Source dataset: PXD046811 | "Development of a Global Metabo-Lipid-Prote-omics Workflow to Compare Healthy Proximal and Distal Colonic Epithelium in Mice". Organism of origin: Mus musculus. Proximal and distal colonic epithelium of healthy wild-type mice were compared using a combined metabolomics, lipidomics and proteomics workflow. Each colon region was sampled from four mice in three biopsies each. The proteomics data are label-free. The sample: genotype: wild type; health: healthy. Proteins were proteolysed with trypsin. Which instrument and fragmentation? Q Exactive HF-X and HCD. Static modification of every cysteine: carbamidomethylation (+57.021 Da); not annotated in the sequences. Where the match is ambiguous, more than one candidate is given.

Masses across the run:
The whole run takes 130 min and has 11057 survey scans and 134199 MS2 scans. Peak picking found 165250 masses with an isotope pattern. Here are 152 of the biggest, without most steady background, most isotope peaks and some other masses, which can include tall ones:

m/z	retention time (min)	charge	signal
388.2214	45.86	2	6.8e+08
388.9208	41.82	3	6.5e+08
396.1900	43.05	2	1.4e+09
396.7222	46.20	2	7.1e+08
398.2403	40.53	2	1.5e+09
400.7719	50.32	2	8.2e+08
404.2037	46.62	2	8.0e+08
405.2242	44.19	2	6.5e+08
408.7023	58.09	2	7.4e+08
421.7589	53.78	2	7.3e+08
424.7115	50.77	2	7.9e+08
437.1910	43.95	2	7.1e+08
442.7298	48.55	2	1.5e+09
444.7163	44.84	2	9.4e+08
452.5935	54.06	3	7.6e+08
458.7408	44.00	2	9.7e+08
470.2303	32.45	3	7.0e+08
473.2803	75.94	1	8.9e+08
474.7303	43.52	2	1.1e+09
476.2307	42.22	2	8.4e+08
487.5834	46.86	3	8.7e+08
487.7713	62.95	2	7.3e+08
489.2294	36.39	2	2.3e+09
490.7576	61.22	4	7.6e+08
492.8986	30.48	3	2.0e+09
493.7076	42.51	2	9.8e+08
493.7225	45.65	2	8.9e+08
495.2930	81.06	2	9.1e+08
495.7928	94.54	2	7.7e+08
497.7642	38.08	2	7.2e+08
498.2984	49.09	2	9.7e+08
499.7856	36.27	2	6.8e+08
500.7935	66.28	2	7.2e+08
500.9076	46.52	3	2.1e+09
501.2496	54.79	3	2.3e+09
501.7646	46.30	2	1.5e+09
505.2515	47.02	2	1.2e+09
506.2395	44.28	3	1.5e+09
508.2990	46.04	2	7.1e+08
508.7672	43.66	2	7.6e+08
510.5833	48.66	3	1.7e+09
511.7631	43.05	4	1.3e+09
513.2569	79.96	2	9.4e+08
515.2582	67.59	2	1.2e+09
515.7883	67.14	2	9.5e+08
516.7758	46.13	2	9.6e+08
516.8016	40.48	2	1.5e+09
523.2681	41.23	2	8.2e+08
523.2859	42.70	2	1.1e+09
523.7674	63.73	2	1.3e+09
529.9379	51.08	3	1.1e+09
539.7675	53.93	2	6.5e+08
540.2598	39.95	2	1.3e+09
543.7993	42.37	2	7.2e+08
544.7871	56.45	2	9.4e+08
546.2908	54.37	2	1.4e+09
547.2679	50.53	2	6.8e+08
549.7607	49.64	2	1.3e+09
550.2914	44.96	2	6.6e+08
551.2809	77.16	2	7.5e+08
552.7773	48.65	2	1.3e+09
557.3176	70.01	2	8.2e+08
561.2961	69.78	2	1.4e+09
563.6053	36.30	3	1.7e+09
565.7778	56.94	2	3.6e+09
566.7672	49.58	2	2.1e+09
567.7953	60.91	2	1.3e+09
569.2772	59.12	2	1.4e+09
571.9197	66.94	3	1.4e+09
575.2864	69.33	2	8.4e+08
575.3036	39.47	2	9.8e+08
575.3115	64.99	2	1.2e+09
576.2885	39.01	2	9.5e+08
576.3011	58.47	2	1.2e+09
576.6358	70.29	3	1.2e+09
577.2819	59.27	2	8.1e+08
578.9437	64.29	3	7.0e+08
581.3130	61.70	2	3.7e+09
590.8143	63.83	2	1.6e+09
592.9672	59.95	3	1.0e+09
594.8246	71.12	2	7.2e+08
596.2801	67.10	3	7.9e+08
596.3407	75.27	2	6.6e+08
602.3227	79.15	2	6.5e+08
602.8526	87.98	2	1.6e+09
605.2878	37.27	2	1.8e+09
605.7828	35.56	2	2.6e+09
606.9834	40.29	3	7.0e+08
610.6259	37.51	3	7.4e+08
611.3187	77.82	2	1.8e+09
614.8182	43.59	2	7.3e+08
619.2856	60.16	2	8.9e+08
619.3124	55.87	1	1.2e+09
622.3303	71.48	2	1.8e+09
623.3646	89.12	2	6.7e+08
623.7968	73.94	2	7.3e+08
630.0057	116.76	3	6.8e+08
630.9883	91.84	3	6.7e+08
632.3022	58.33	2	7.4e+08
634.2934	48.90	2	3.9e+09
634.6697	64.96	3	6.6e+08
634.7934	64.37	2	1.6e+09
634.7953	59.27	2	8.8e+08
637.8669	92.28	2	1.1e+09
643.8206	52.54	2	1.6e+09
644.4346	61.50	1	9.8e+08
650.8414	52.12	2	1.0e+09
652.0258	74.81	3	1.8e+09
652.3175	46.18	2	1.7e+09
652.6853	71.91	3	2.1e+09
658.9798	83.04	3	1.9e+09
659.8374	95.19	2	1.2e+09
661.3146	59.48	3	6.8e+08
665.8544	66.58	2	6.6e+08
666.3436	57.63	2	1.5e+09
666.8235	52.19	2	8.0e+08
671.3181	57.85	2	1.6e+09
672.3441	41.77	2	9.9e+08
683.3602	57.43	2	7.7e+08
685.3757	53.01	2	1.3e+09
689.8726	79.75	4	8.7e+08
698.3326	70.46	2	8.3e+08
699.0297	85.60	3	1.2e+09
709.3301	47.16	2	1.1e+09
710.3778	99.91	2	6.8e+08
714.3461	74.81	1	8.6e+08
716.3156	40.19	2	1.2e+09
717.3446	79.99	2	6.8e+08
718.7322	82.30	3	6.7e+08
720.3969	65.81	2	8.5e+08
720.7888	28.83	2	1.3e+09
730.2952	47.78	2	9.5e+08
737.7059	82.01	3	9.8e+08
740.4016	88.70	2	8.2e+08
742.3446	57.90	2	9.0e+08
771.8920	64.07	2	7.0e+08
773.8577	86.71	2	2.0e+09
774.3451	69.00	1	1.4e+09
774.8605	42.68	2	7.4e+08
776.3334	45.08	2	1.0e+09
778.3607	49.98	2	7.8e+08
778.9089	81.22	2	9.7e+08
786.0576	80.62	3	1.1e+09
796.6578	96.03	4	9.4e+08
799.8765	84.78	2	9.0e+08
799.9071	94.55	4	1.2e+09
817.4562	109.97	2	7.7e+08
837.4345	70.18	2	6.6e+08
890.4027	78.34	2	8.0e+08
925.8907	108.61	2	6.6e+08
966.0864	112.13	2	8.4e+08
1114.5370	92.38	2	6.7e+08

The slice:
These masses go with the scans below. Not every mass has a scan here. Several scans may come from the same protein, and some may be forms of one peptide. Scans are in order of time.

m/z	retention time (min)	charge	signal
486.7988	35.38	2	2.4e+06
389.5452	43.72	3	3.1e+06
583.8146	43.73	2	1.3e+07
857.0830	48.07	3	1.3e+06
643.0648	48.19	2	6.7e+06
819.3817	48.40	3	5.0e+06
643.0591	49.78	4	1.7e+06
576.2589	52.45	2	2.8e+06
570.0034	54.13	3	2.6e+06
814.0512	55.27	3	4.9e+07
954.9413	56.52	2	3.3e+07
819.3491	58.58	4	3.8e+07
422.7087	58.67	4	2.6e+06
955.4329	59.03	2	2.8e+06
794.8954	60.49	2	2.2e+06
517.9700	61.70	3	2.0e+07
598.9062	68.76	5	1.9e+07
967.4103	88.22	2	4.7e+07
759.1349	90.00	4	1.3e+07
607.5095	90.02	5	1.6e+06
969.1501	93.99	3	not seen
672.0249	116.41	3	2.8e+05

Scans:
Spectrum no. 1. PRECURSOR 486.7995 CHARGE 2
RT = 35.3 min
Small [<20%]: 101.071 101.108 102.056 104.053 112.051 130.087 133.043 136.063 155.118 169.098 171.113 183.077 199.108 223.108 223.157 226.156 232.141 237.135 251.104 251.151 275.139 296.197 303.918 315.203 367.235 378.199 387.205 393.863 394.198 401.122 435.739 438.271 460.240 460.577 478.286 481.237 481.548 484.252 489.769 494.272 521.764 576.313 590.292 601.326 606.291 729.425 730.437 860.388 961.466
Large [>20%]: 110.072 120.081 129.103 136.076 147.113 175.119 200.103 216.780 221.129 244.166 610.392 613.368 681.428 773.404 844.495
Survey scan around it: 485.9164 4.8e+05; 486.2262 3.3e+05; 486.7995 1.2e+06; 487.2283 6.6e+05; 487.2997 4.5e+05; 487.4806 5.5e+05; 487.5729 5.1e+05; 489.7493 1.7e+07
Top hit: KYAPVVAPK
Match probability: 99%
Marked peaks: 101.108 a1, 129.103 y1-H2O, 130.087 y1-NH3, 136.076 Imm-Y, 147.113 y1, 226.156 y2-H2O, 244.166 y2, 275.139 b2-NH3, 296.197 int(PVV), 315.203 y3, 367.235 int(APVV), 478.286 precursor-NH3++, 610.392 y6, 681.428 y7, 729.425 b7, 844.495 y8

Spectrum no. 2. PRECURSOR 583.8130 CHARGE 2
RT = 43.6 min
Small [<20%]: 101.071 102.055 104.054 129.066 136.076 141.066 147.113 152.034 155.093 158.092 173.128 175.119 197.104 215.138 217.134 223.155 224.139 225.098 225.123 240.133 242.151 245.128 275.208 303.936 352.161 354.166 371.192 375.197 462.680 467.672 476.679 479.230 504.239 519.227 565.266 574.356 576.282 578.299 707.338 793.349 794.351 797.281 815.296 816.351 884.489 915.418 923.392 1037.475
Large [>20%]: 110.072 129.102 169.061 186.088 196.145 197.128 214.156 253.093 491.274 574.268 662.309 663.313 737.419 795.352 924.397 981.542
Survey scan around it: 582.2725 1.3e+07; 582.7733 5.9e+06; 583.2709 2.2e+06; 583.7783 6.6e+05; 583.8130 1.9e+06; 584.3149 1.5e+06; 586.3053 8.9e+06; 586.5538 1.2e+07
Top hit: GQPFYAVEKK
Match probability: 99%
Marked peaks: 101.071 Imm-Q, 102.055 Imm-E, 129.102 y1-H2O, 136.076 Imm-Y, 147.113 y1, 158.092 a2, 169.061 b2-NH3, 186.088 b2, 275.208 y2, 479.230 int(PFYA), 491.274 y8++, 574.356 y5, 578.299 int(PFYAV), 707.338 int(PFYAVE), 737.419 y6, 884.489 y7, 981.542 y8
Likely interfering peptide: QLEMSAEAER, 2+, precursor 582.27. Ions: 175.119 y1, 242.151 b2, 371.192 b3, 375.197 y3, 504.239 y4, 662.309 y6, 793.349 y7

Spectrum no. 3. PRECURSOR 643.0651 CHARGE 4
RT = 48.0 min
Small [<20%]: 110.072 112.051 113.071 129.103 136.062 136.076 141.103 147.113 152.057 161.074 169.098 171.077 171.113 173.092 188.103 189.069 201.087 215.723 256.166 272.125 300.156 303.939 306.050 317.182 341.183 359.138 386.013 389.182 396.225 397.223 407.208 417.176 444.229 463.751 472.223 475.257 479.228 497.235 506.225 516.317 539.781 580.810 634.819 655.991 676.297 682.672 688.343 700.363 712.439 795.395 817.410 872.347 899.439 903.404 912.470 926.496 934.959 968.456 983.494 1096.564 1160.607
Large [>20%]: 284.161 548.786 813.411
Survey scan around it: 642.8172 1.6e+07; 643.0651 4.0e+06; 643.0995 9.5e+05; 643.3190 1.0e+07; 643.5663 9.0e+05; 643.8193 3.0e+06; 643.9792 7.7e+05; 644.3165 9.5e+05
Top hit: EAAYAPPASGNQNHPGMYPVSGPKK via the M+1 peak
Match probability: 90%
Marked peaks: 110.072 Imm-H, 129.103 y1-H2O, 136.076 Imm-Y, 147.113 y1, 173.092 a2, 201.087 b2, 272.125 b3, 417.176 b4-H2O, 506.225 b5, 516.317 y5, 580.810 y11++, 655.991 y19+++, 688.343 y20+++, 712.439 y7, 899.439 y17++, 934.959 y18++, 983.494 y19++, 1160.607 y11

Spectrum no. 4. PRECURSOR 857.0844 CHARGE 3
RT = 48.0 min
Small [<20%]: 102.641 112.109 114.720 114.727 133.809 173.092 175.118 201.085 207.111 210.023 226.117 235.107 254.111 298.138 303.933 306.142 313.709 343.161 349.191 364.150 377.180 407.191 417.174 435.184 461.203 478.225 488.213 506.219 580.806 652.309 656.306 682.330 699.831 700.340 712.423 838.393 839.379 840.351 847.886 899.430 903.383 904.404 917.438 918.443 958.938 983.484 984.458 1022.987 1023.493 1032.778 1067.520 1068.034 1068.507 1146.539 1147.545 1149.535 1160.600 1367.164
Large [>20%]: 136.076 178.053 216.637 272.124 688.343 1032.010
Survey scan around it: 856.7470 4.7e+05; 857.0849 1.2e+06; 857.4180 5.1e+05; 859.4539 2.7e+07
Top hit: EAAYAPPASGNQNHPGMYPVSGPKK via the M+1 peak
Match probability: 90%
Marked peaks: 136.076 Imm-Y, 173.092 a2, 201.085 b2, 207.111 int(AY-CO), 235.107 int(AY), 254.111 b3-H2O, 272.124 b3, 306.142 int(AAY), 377.180 int(AAYA), 407.191 a4, 417.174 b4-H2O, 435.184 b4, 478.225 a5, 488.213 b5-H2O, 506.219 b5, 580.806 y11++, 712.423 y7, 899.430 y17++, 983.484 y19++, 1022.987 y20-H2O++, 1023.493 y20-NH3++, 1032.010 y20++, 1067.520 y21++, 1160.600 y11

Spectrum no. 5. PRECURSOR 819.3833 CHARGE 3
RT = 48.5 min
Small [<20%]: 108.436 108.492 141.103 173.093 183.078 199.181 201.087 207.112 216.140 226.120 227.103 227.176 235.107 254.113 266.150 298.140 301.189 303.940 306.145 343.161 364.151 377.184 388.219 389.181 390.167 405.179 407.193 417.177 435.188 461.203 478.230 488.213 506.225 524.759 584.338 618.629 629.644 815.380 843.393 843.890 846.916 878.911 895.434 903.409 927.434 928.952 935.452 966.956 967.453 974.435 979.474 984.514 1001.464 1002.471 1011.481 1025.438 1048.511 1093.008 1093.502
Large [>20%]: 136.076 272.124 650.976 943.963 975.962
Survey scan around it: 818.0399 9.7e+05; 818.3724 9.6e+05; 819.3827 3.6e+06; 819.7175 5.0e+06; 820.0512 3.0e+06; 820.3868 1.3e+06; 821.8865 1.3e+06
Top hit: EAAYAPPASGNQNHPGM[Oxidation]YPVSGPK
Match probability: 90%
Marked peaks: 136.076 Imm-Y, 173.093 a2, 183.078 b2-H2O, 201.087 b2, 207.112 int(AY-CO), 235.107 int(AY), 254.113 b3-H2O, 266.150 int(APP), 272.124 b3, 301.189 y3, 306.145 int(AAY), 377.184 int(AAYA), 388.219 y4, 407.193 a4, 417.177 b4-H2O, 435.188 b4, 478.230 a5, 488.213 b5-H2O, 506.225 b5, 524.759 y10++, 584.338 y6, 843.393 y16++, 843.890 y16++ 13C, 878.911 y17++, 895.434 y18-CH4SO++, 927.434 y18++, 943.963 y19-CH4SO++, 966.956 y19-H2O++, 967.453 y19-NH3++, 975.962 y19++, 979.474 y20-CH4SO++, 984.514 y10-CH4SO, 1002.471 y20-H2O++, 1011.481 y20++, 1048.511 y10, 1093.008 y21++, 1093.502 y21++ 13C

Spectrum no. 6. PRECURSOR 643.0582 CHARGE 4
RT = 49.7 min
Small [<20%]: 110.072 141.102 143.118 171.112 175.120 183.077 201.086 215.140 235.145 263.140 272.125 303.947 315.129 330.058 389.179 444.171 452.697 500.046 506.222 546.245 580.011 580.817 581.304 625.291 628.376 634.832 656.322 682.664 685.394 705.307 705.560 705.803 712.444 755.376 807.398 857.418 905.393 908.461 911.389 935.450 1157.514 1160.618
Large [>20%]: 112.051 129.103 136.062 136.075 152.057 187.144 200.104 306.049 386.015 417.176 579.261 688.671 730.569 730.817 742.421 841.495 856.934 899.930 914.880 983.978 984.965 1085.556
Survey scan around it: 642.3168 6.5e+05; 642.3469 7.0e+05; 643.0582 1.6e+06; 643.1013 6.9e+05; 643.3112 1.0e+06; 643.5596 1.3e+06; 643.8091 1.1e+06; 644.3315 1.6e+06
Top hit: EAAYAPPASGNQN[Deamidated]HPGMYPVSGPKK
Match probability: 40%
Other candidates: EAAYAPPASGN[Deamidated]QNHPGMYPVSGPKK, 40%; EAAYAPPASGNQ[Deamidated]NHPGMYPVSGPKK, 5%
The fragments leave the site open.
Marked peaks, taking the likeliest candidate: 110.072 Imm-H, 129.103 y1-H2O, 136.075 Imm-Y, 183.077 b2-H2O, 201.086 b2, 272.125 b3, 417.176 b4-H2O, 506.222 b5, 580.817 y11++, 656.322 y19+++, 688.671 y20+++, 705.307 b14++, 705.803 b14++ 13C, 712.444 y7, 899.930 y17++, 935.450 y18++, 983.978 y19++, 1157.514 b12, 1160.618 y11

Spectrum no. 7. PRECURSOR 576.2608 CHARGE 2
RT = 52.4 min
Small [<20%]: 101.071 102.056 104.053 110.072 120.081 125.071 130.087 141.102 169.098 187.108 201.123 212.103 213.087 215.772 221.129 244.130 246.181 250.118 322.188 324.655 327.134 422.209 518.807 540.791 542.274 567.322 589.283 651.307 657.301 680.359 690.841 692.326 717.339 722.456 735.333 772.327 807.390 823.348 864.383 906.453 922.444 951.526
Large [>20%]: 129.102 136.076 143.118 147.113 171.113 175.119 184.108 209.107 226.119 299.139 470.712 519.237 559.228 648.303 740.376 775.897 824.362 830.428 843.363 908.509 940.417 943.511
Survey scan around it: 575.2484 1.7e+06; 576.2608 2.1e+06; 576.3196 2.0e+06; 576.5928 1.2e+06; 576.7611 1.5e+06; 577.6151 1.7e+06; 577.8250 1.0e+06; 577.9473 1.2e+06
Top hit: NPPADDYFGR
Match probability: 99%
Marked peaks: 120.081 Imm-F, 136.076 Imm-Y, 175.119 y1, 184.108 a2, 212.103 b2, 470.712 y8++, 519.237 y9++, 542.274 y4, 657.301 y5, 772.327 y6, 843.363 y7, 940.417 y8

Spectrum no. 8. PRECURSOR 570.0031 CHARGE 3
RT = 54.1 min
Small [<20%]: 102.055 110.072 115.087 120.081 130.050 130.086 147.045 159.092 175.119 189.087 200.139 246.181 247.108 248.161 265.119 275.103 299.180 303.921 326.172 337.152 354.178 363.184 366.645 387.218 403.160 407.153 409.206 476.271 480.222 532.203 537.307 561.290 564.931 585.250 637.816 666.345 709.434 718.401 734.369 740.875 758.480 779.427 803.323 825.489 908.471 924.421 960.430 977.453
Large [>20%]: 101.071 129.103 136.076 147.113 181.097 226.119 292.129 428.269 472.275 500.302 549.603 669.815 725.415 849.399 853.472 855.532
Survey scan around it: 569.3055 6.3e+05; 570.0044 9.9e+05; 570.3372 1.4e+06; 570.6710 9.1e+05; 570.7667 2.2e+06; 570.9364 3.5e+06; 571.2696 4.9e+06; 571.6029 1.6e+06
Top hit: RMVIPQQPPLTATKK
Match probability: 98%
Marked peaks: 101.071 Imm-Q, 129.103 y1-H2O, 130.086 y1-NH3, 147.113 y1, 299.180 b5++, 354.178 int(PQQ), 387.218 b3, 428.269 y8++, 500.302 b4, 725.415 b6, 758.480 y7, 853.472 b7, 855.532 y8
Likely interfering peptide: YQDFDPEVK, 2+, precursor 570.77. Ions: 246.181 y2, 292.129 b2, 472.275 y4, 734.369 y6, 849.399 y7, 977.453 y8

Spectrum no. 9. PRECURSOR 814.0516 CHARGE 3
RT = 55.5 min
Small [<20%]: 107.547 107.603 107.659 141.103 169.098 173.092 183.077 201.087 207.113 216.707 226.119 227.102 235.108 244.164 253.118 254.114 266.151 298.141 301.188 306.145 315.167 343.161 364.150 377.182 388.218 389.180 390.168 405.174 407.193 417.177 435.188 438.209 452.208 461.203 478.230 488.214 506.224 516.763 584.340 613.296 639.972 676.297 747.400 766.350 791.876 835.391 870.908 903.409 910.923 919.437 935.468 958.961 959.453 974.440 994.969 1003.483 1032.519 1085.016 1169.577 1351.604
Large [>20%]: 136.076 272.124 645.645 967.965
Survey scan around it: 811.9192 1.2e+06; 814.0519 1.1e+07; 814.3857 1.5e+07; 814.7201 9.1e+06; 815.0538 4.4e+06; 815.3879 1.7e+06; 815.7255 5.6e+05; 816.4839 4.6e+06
Relative to scan 5, the neutral mass is about 16.00 Da lighter. Recurring here: scan 5's b2, b3, b4, b5, y3, y4 and y6. Moved by the same mass, divided by the ion's charge: that scan's y10 to 1032.519, y10++ to 516.763, y16++ to 835.391, y17++ to 870.908, y18++ to 919.437.
Top hit: EAAYAPPASGNQNHPGMYPVSGPK
Match probability: 99%
Marked peaks: 136.076 Imm-Y, 141.103 int(AP-CO), 169.098 int(AP), 173.092 a2, 183.077 b2-H2O, 201.087 b2, 207.113 int(AY-CO), 235.108 int(AY), 244.164 y2, 254.114 b3-H2O, 266.151 int(APP), 272.124 b3, 301.188 y3, 306.145 int(AAY), 377.182 int(AAYA), 388.218 y4, 407.193 a4, 417.177 b4-H2O, 435.188 b4, 478.230 a5, 488.214 b5-H2O, 506.224 b5, 516.763 y10++, 584.340 y6, 747.400 y7, 791.876 y15++, 835.391 y16++, 870.908 y17++, 910.923 y18-NH3++, 919.437 y18++, 935.468 y9, 958.961 y19-H2O++, 959.453 y19-NH3++, 967.965 y19++, 994.969 y20-NH3++, 1003.483 y20++, 1032.519 y10, 1085.016 y21++, 1169.577 y11

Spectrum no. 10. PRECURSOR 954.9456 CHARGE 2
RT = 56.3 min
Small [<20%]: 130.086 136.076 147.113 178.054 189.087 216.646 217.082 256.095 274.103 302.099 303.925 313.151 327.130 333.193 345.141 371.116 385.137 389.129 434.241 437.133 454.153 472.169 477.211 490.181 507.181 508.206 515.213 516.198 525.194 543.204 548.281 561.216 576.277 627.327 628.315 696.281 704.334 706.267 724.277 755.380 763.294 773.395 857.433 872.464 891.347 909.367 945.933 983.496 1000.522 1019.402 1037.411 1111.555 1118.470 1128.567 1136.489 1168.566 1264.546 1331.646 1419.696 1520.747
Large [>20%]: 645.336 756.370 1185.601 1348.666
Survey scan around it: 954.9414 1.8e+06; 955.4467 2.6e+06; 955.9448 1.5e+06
Top hit: SEGDTAYGQQVQPNTWK
Match probability: 99%
Marked peaks: 130.086 y1-NH3, 136.076 Imm-Y, 147.113 y1, 189.087 a2, 217.082 b2, 256.095 b3-H2O, 274.103 b3, 302.099 int(EGD), 313.151 int(PNT), 333.193 y2, 345.141 int(GDTA), 371.116 b4-H2O, 389.129 b4, 434.241 y3, 472.169 b5-H2O, 477.211 int(YGQQ), 490.181 b5, 543.204 b6-H2O, 548.281 y4, 561.216 b6, 627.327 y5-H2O, 628.315 y5-NH3, 645.336 y5, 696.281 a7, 706.267 b7-H2O, 724.277 b7, 755.380 y6-H2O, 756.370 y6-NH3, 763.294 b8-H2O, 773.395 y6, 872.464 y7, 891.347 b9-H2O, 909.367 b9, 945.933 precursor-H2O++, 983.496 y8-NH3, 1000.522 y8, 1019.402 b10-H2O, 1037.411 b10, 1111.555 y9-NH3, 1118.470 b11-H2O, 1136.489 b11, 1168.566 y10-NH3, 1185.601 y10, 1264.546 b12, 1331.646 y11-NH3, 1348.666 y11, 1419.696 y12, 1520.747 y13

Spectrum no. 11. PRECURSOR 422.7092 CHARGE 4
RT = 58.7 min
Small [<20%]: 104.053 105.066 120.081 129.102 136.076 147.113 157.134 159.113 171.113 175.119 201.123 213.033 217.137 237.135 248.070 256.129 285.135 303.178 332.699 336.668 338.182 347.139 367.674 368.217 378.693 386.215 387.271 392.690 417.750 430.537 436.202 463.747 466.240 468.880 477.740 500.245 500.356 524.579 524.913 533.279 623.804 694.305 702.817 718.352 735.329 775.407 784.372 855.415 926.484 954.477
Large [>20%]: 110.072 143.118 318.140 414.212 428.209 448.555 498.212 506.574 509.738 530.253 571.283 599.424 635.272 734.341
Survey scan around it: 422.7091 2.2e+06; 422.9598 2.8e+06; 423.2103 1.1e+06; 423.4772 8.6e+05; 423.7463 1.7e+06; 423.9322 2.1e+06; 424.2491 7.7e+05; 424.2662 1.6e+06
Top hit: VALDRDFHVHCYR
Match probability: 99%
Marked peaks: 110.072 Imm-H, 120.081 Imm-F, 136.076 Imm-Y, 143.118 a2, 171.113 b2, 175.119 y1, 237.135 int(HV), 285.135 int(FH), 318.140 y4++, 338.182 y2, 367.674 y5++, 430.537 y9+++, 436.202 y6++, 468.880 y10+++, 477.740 b8++, 498.212 y3, 500.245 int(LDRD), 506.574 y11+++, 509.738 y7++, 530.253 y12+++, 635.272 y4, 694.305 y10-NH3++, 702.817 y10++, 734.341 y5, 926.484 a8, 954.477 b8

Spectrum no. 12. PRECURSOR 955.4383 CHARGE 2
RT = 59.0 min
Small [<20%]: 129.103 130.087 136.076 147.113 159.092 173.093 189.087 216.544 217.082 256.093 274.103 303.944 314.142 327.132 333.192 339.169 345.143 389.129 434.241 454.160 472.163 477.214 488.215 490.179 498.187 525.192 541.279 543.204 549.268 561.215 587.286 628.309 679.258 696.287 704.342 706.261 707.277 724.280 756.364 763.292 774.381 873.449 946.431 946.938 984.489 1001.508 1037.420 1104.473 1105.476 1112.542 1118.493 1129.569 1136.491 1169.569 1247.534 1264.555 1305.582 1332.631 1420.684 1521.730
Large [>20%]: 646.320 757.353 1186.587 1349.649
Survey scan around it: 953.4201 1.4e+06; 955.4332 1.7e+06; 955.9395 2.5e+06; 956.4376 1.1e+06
Compared with scan 10, the neutral mass is about 0.99 Da heavier. Recurring here: that scan's b6, b7, b10, b11, b12, y1, y2 and y3. Shifted by that mass: that scan's y4 to 549.268, y5 to 646.320, y6 to 774.381, y7 to 873.449, y8 to 1001.508.
Top hit: SEGDTAYGQQVQPN[Deamidated]TWK
Match probability: 99%
Marked peaks: 129.103 y1-H2O, 130.087 y1-NH3, 136.076 Imm-Y, 147.113 y1, 159.092 Imm-W, 173.093 int(TA), 189.087 a2, 217.082 b2, 256.093 b3-H2O, 274.103 b3, 333.192 y2, 345.143 int(GDTA), 389.129 b4, 434.241 y3, 472.163 b5-H2O, 490.179 b5, 543.204 b6-H2O, 549.268 y4, 561.215 b6, 628.309 y5-H2O, 646.320 y5, 696.287 a7, 724.280 b7, 756.364 y6-H2O, 757.353 y6-NH3, 763.292 b8-H2O, 774.381 y6, 873.449 y7, 946.431 precursor-H2O++, 946.938 precursor-H2O++ 13C, 984.489 y8-NH3, 1001.508 y8, 1037.420 b10, 1112.542 y9-NH3, 1129.569 y9, 1136.491 b11, 1169.569 y10-NH3, 1186.587 y10, 1264.555 b12, 1332.631 y11-NH3, 1349.649 y11, 1420.684 y12, 1521.730 y13

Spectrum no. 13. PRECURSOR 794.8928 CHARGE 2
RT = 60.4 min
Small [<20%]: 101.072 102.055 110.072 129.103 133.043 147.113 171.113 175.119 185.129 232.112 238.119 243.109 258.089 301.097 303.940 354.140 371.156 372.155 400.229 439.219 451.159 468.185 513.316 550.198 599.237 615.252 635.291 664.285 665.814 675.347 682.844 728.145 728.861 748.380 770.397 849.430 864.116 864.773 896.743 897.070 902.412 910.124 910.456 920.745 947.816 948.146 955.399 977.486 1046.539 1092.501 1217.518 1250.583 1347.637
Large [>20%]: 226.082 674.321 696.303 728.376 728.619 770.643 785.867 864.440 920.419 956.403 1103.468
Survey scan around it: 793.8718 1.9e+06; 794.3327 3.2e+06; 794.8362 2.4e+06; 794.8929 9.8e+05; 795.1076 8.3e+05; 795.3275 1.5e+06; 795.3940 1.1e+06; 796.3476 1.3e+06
Top hit: IGAPSADQTLTNMNR
Match probability: 99%
Marked peaks: 101.072 Imm-Q, 171.113 b2, 175.119 y1, 635.291 y5, 665.814 y12-NH3++, 674.321 y12++, 748.380 y6, 849.430 y7, 977.486 y8, 1250.583 y11, 1347.637 y12
Likely interfering peptide: ENQNFCVPCYEK, 2+, precursor 794.34. Ions: 147.113 y1, 372.155 b3, 439.219 y3, 696.303 y5, 955.399 y7

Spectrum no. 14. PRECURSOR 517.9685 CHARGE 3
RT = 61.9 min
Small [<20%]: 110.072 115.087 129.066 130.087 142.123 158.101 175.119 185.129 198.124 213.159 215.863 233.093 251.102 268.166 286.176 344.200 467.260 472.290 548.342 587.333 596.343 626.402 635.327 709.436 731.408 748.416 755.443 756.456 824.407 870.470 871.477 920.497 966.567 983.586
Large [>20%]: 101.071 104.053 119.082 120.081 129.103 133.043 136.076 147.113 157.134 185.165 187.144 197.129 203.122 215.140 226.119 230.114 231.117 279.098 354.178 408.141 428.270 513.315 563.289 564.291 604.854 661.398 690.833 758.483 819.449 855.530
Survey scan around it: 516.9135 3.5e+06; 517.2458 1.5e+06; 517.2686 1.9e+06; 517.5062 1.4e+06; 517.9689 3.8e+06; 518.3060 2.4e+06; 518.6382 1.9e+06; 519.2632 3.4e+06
Against scan 8, the neutral mass is about 156.10 Da lighter. Shared peaks include scan 8's y1, y7, y8 and y8++. Moved by the same mass: scan 8's b3 to 231.117 (b2 here), b4 to 344.200 (b3 here).
Top hit: MVIPQQPPLTATKK
Match probability: 99%
Marked peaks: 101.071 Imm-Q, 104.053 Imm-M, 129.103 y1-H2O, 130.087 y1-NH3, 147.113 y1, 203.122 a2, 231.117 b2, 268.166 int(LTA-H2O), 286.176 int(LTA), 344.200 b3, 354.178 int(PQQ), 428.270 y8++, 467.260 int(IPQQ), 548.342 y5, 596.343 y11-NH3++, 604.854 y11++, 661.398 y12++, 758.483 y7, 855.530 y8, 966.567 y9-NH3, 983.586 y9

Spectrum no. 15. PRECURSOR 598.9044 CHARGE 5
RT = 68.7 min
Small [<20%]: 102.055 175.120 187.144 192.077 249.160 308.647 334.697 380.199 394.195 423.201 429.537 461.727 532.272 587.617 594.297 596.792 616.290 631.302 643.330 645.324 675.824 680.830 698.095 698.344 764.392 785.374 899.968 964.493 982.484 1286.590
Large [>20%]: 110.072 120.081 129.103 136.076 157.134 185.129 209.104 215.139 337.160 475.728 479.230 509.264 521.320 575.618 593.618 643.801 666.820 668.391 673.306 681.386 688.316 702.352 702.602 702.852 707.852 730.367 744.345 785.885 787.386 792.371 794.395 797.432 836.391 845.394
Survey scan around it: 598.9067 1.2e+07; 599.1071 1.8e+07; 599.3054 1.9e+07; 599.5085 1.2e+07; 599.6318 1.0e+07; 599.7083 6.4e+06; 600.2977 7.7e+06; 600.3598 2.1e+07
Top hit: ALNDHHVYLEGTLLKPNMVTAGHACTK
Match probability: 99%
Marked peaks: 102.055 Imm-E, 110.072 Imm-H, 129.103 y1-H2O, 136.076 Imm-Y, 157.134 a2, 185.129 b2, 187.144 int(TL-CO), 215.139 int(TL), 308.647 y5++, 337.160 y6++, 394.195 b7++, 423.201 y8++, 429.537 y12+++, 475.728 b8++, 479.230 y4, 532.272 b9++, 596.792 b10++, 616.290 y5, 643.330 y18+++, 643.801 y12++, 666.820 b12-H2O++, 673.306 y6, 675.824 b12++, 688.316 b6, 707.852 y13++, 744.345 y7, 764.392 y14++, 787.386 b7, 845.394 y8, 899.968 y17++, 964.493 y18++, 1286.590 y12
Likely interfering peptide: AHQVVEDGYEFFAKR, 3+, precursor 599.30. Ions: 175.120 y1, 209.104 b2, 521.320 y4, 668.391 y5, 797.432 y6, 836.391 b8

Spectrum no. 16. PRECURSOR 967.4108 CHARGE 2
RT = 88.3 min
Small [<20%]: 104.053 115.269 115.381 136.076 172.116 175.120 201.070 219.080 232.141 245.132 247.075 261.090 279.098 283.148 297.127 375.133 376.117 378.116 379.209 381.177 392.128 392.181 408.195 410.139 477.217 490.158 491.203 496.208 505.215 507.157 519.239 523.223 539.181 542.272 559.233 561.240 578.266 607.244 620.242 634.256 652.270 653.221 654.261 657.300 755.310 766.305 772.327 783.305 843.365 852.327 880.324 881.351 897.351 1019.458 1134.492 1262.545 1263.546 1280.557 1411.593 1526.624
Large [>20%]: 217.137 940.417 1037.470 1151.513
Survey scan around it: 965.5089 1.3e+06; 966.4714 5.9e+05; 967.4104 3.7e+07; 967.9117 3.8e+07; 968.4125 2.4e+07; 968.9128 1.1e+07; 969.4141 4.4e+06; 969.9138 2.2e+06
Compared with scan 7, this peptide measures about 782.30 Da heavier. The peaks in common include that scan's y1, y4, y5, y6, y7, y8 and y9++.
Top hit: MLYDMENPPADDYFGR
Match probability: 99%
Marked peaks: 104.053 Imm-M, 136.076 Imm-Y, 175.120 y1, 217.137 a2, 219.080 int(DM-CO), 232.141 y2, 245.132 b2, 247.075 int(DM), 261.090 int(ME), 279.098 int(YD), 375.133 int(MEN), 376.117 int(DME), 379.209 y3, 381.177 int(PPAD), 392.181 int(LYD), 408.195 b3, 410.139 int(YDM), 490.158 int(DMEN), 496.208 int(PPADD), 505.215 b4-H2O, 519.239 y9++, 523.223 b4, 539.181 int(YDME), 542.272 y4, 654.261 b5, 657.300 y5, 755.310 a6, 772.327 y6, 783.305 b6, 843.365 y7, 880.324 b7-NH3, 897.351 b7, 940.417 y8, 1019.458 y9-H2O, 1037.470 y9, 1134.492 y10-NH3, 1151.513 y10, 1262.545 y11-H2O, 1263.546 y11-H2O 13C, 1280.557 y11, 1411.593 y12, 1526.624 y13

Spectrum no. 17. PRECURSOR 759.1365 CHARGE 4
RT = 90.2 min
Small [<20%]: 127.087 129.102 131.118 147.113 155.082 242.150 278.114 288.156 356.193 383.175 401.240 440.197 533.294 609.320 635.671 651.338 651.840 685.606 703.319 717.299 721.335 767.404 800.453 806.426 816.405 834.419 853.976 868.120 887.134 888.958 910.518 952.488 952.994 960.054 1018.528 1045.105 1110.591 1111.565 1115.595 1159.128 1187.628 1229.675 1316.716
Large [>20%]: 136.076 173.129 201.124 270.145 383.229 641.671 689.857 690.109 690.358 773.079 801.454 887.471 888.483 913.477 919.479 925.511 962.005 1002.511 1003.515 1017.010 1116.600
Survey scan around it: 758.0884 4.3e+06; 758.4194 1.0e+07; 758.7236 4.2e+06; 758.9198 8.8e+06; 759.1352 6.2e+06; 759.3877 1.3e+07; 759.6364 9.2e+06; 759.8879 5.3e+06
Top hit: GGYPGPMGPPSIPPSFRPEDELEHLTKK
Match probability: 90%
Marked peaks: 129.102 y1-H2O, 136.076 Imm-Y, 147.113 y1, 278.114 b3, 383.175 int(PGPM), 440.197 int(PGPMG), 609.320 y15+++, 641.671 y16+++, 689.857 y25++++, 690.109 y25++++ 13C, 690.358 y25++++ 13C2, 717.299 b8, 773.079 y20+++, 868.120 y23+++, 913.477 y15++, 919.479 y25+++, 952.994 y16-H2O++, 962.005 y16++, 1110.591 y19++, 1187.628 y21++

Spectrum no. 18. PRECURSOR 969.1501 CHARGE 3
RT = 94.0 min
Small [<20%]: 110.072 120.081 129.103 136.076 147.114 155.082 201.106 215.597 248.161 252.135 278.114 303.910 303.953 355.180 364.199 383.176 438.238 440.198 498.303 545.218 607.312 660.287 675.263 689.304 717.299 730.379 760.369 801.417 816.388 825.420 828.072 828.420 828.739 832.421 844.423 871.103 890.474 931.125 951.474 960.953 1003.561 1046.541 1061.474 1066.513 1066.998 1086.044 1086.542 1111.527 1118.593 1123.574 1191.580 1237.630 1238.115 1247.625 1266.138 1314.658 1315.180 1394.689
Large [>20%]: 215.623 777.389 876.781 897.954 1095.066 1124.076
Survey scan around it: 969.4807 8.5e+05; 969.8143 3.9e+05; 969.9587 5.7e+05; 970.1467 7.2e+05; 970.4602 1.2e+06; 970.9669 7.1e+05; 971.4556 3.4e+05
Compared with scan 17, the neutral mass is about 128.09 Da lighter. Shared peaks include that scan's b3, b8 and y1. Shifted by that mass, divided by the ion's charge: scan 17's y16++ to 897.954 (y15++ here), y19++ to 1046.541 (y18++ here), y21++ to 1123.574 (y20++ here), y25+++ to 876.781 (y24+++ here).
Top hit: GGYPGPMGPPSIPPSFRPEDELEHLTK
Match probability: 90%
Marked peaks: 110.072 Imm-H, 120.081 Imm-F, 129.103 y1-H2O, 136.076 Imm-Y, 147.114 y1, 248.161 y2, 252.135 int(PGP), 278.114 b3, 383.176 int(PGPM), 440.198 int(PGPMG), 498.303 y4, 660.287 b7, 689.304 a8, 717.299 b8, 876.781 y24+++, 897.954 y15++, 931.125 y25+++, 1046.541 y18++, 1086.044 y19-H2O++, 1086.542 y19-NH3++, 1095.066 y19++, 1111.527 b12, 1123.574 y20++, 1124.076 y20++ 13C, 1237.630 y22++, 1266.138 y23++, 1314.658 y24++

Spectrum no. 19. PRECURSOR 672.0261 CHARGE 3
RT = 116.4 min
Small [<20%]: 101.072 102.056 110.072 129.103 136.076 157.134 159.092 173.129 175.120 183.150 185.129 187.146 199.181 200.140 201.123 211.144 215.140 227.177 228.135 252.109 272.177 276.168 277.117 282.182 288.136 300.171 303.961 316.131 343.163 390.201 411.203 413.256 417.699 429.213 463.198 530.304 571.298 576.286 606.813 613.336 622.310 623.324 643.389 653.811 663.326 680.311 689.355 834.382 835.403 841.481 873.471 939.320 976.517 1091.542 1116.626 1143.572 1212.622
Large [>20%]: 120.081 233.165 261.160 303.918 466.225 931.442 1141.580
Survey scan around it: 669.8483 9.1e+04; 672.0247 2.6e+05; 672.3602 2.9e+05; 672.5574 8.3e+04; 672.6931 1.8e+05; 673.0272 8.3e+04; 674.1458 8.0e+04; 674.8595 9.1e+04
Top hit: LFEWLLAPLPPDHFYR
Match probability: 99%
Marked peaks: 102.056 Imm-E, 110.072 Imm-H, 120.081 Imm-F, 136.076 Imm-Y, 157.134 int(LA-CO), 159.092 Imm-W, 175.120 y1, 183.150 int(PL-CO), 185.129 int(LA), 199.181 int(LL-CO), 211.144 int(PL), 227.177 int(LL), 233.165 a2, 261.160 b2, 272.177 int(WL-CO), 277.117 int(FE), 282.182 int(LAP), 288.136 int(EW-CO), 300.171 int(WL), 316.131 int(EW), 390.201 b3, 411.203 int(EWL-H2O), 413.256 int(WLL), 417.699 y6++, 429.213 int(EWL), 463.198 int(FEW), 466.225 y7++, 571.298 y9++, 576.286 b4, 606.813 y10++, 622.310 y4, 834.382 y6, 931.442 y7, 1141.580 y9, 1212.622 y10

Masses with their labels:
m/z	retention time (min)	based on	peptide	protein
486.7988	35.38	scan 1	KYAPVVAPK	Lpp
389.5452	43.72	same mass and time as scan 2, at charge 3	GQPFYAVEKK	Lpp
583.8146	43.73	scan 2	GQPFYAVEKK	Lpp
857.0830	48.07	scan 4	EAAYAPPASGNQNHPGMYPVSGPKK via the M+1 peak	Lpp
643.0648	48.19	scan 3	EAAYAPPASGNQNHPGMYPVSGPKK via the M+1 peak	Lpp
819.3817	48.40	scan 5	EAAYAPPASGNQNHPGM[Oxidation]YPVSGPK	Lpp
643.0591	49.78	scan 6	EAAYAPPASGNQN[Deamidated]HPGMYPVSGPKK (site uncertain)	Lpp
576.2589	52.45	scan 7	NPPADDYFGR	Lpp
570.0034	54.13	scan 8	RMVIPQQPPLTATKK	Lpp
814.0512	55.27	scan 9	EAAYAPPASGNQNHPGMYPVSGPK	Lpp
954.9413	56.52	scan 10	SEGDTAYGQQVQPNTWK	Lpp
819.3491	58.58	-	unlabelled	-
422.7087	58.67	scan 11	VALDRDFHVHCYR	Lpp
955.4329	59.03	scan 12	SEGDTAYGQQVQPN[Deamidated]TWK	Lpp
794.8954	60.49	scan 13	IGAPSADQTLTNMNR	Uhrf2
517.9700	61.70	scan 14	MVIPQQPPLTATKK	Lpp
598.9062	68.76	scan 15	ALNDHHVYLEGTLLKPNMVTAGHACTK	Aldob
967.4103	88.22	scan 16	MLYDMENPPADDYFGR	Lpp
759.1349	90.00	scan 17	GGYPGPMGPPSIPPSFRPEDELEHLTKK	Lpp
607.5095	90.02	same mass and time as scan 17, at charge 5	GGYPGPMGPPSIPPSFRPEDELEHLTKK	Lpp
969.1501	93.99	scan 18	GGYPGPMGPPSIPPSFRPEDELEHLTK	Lpp
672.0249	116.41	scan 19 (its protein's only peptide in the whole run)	LFEWLLAPLPPDHFYR	Riox1 (rests on one peptide)

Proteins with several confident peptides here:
- Scans 1, 2, 3, 4, 5, 6, 7, 8, 9, 10, 11, 12, 14, 16, 17 and 18: 12 peptides of Lipoma-preferred partner homolog (Lpp, Q8BFW7). These scans cover residues 44-52, 164-178, 312-328, 330-354, 373-416, 454-463 and 557-569 of its 613 residues.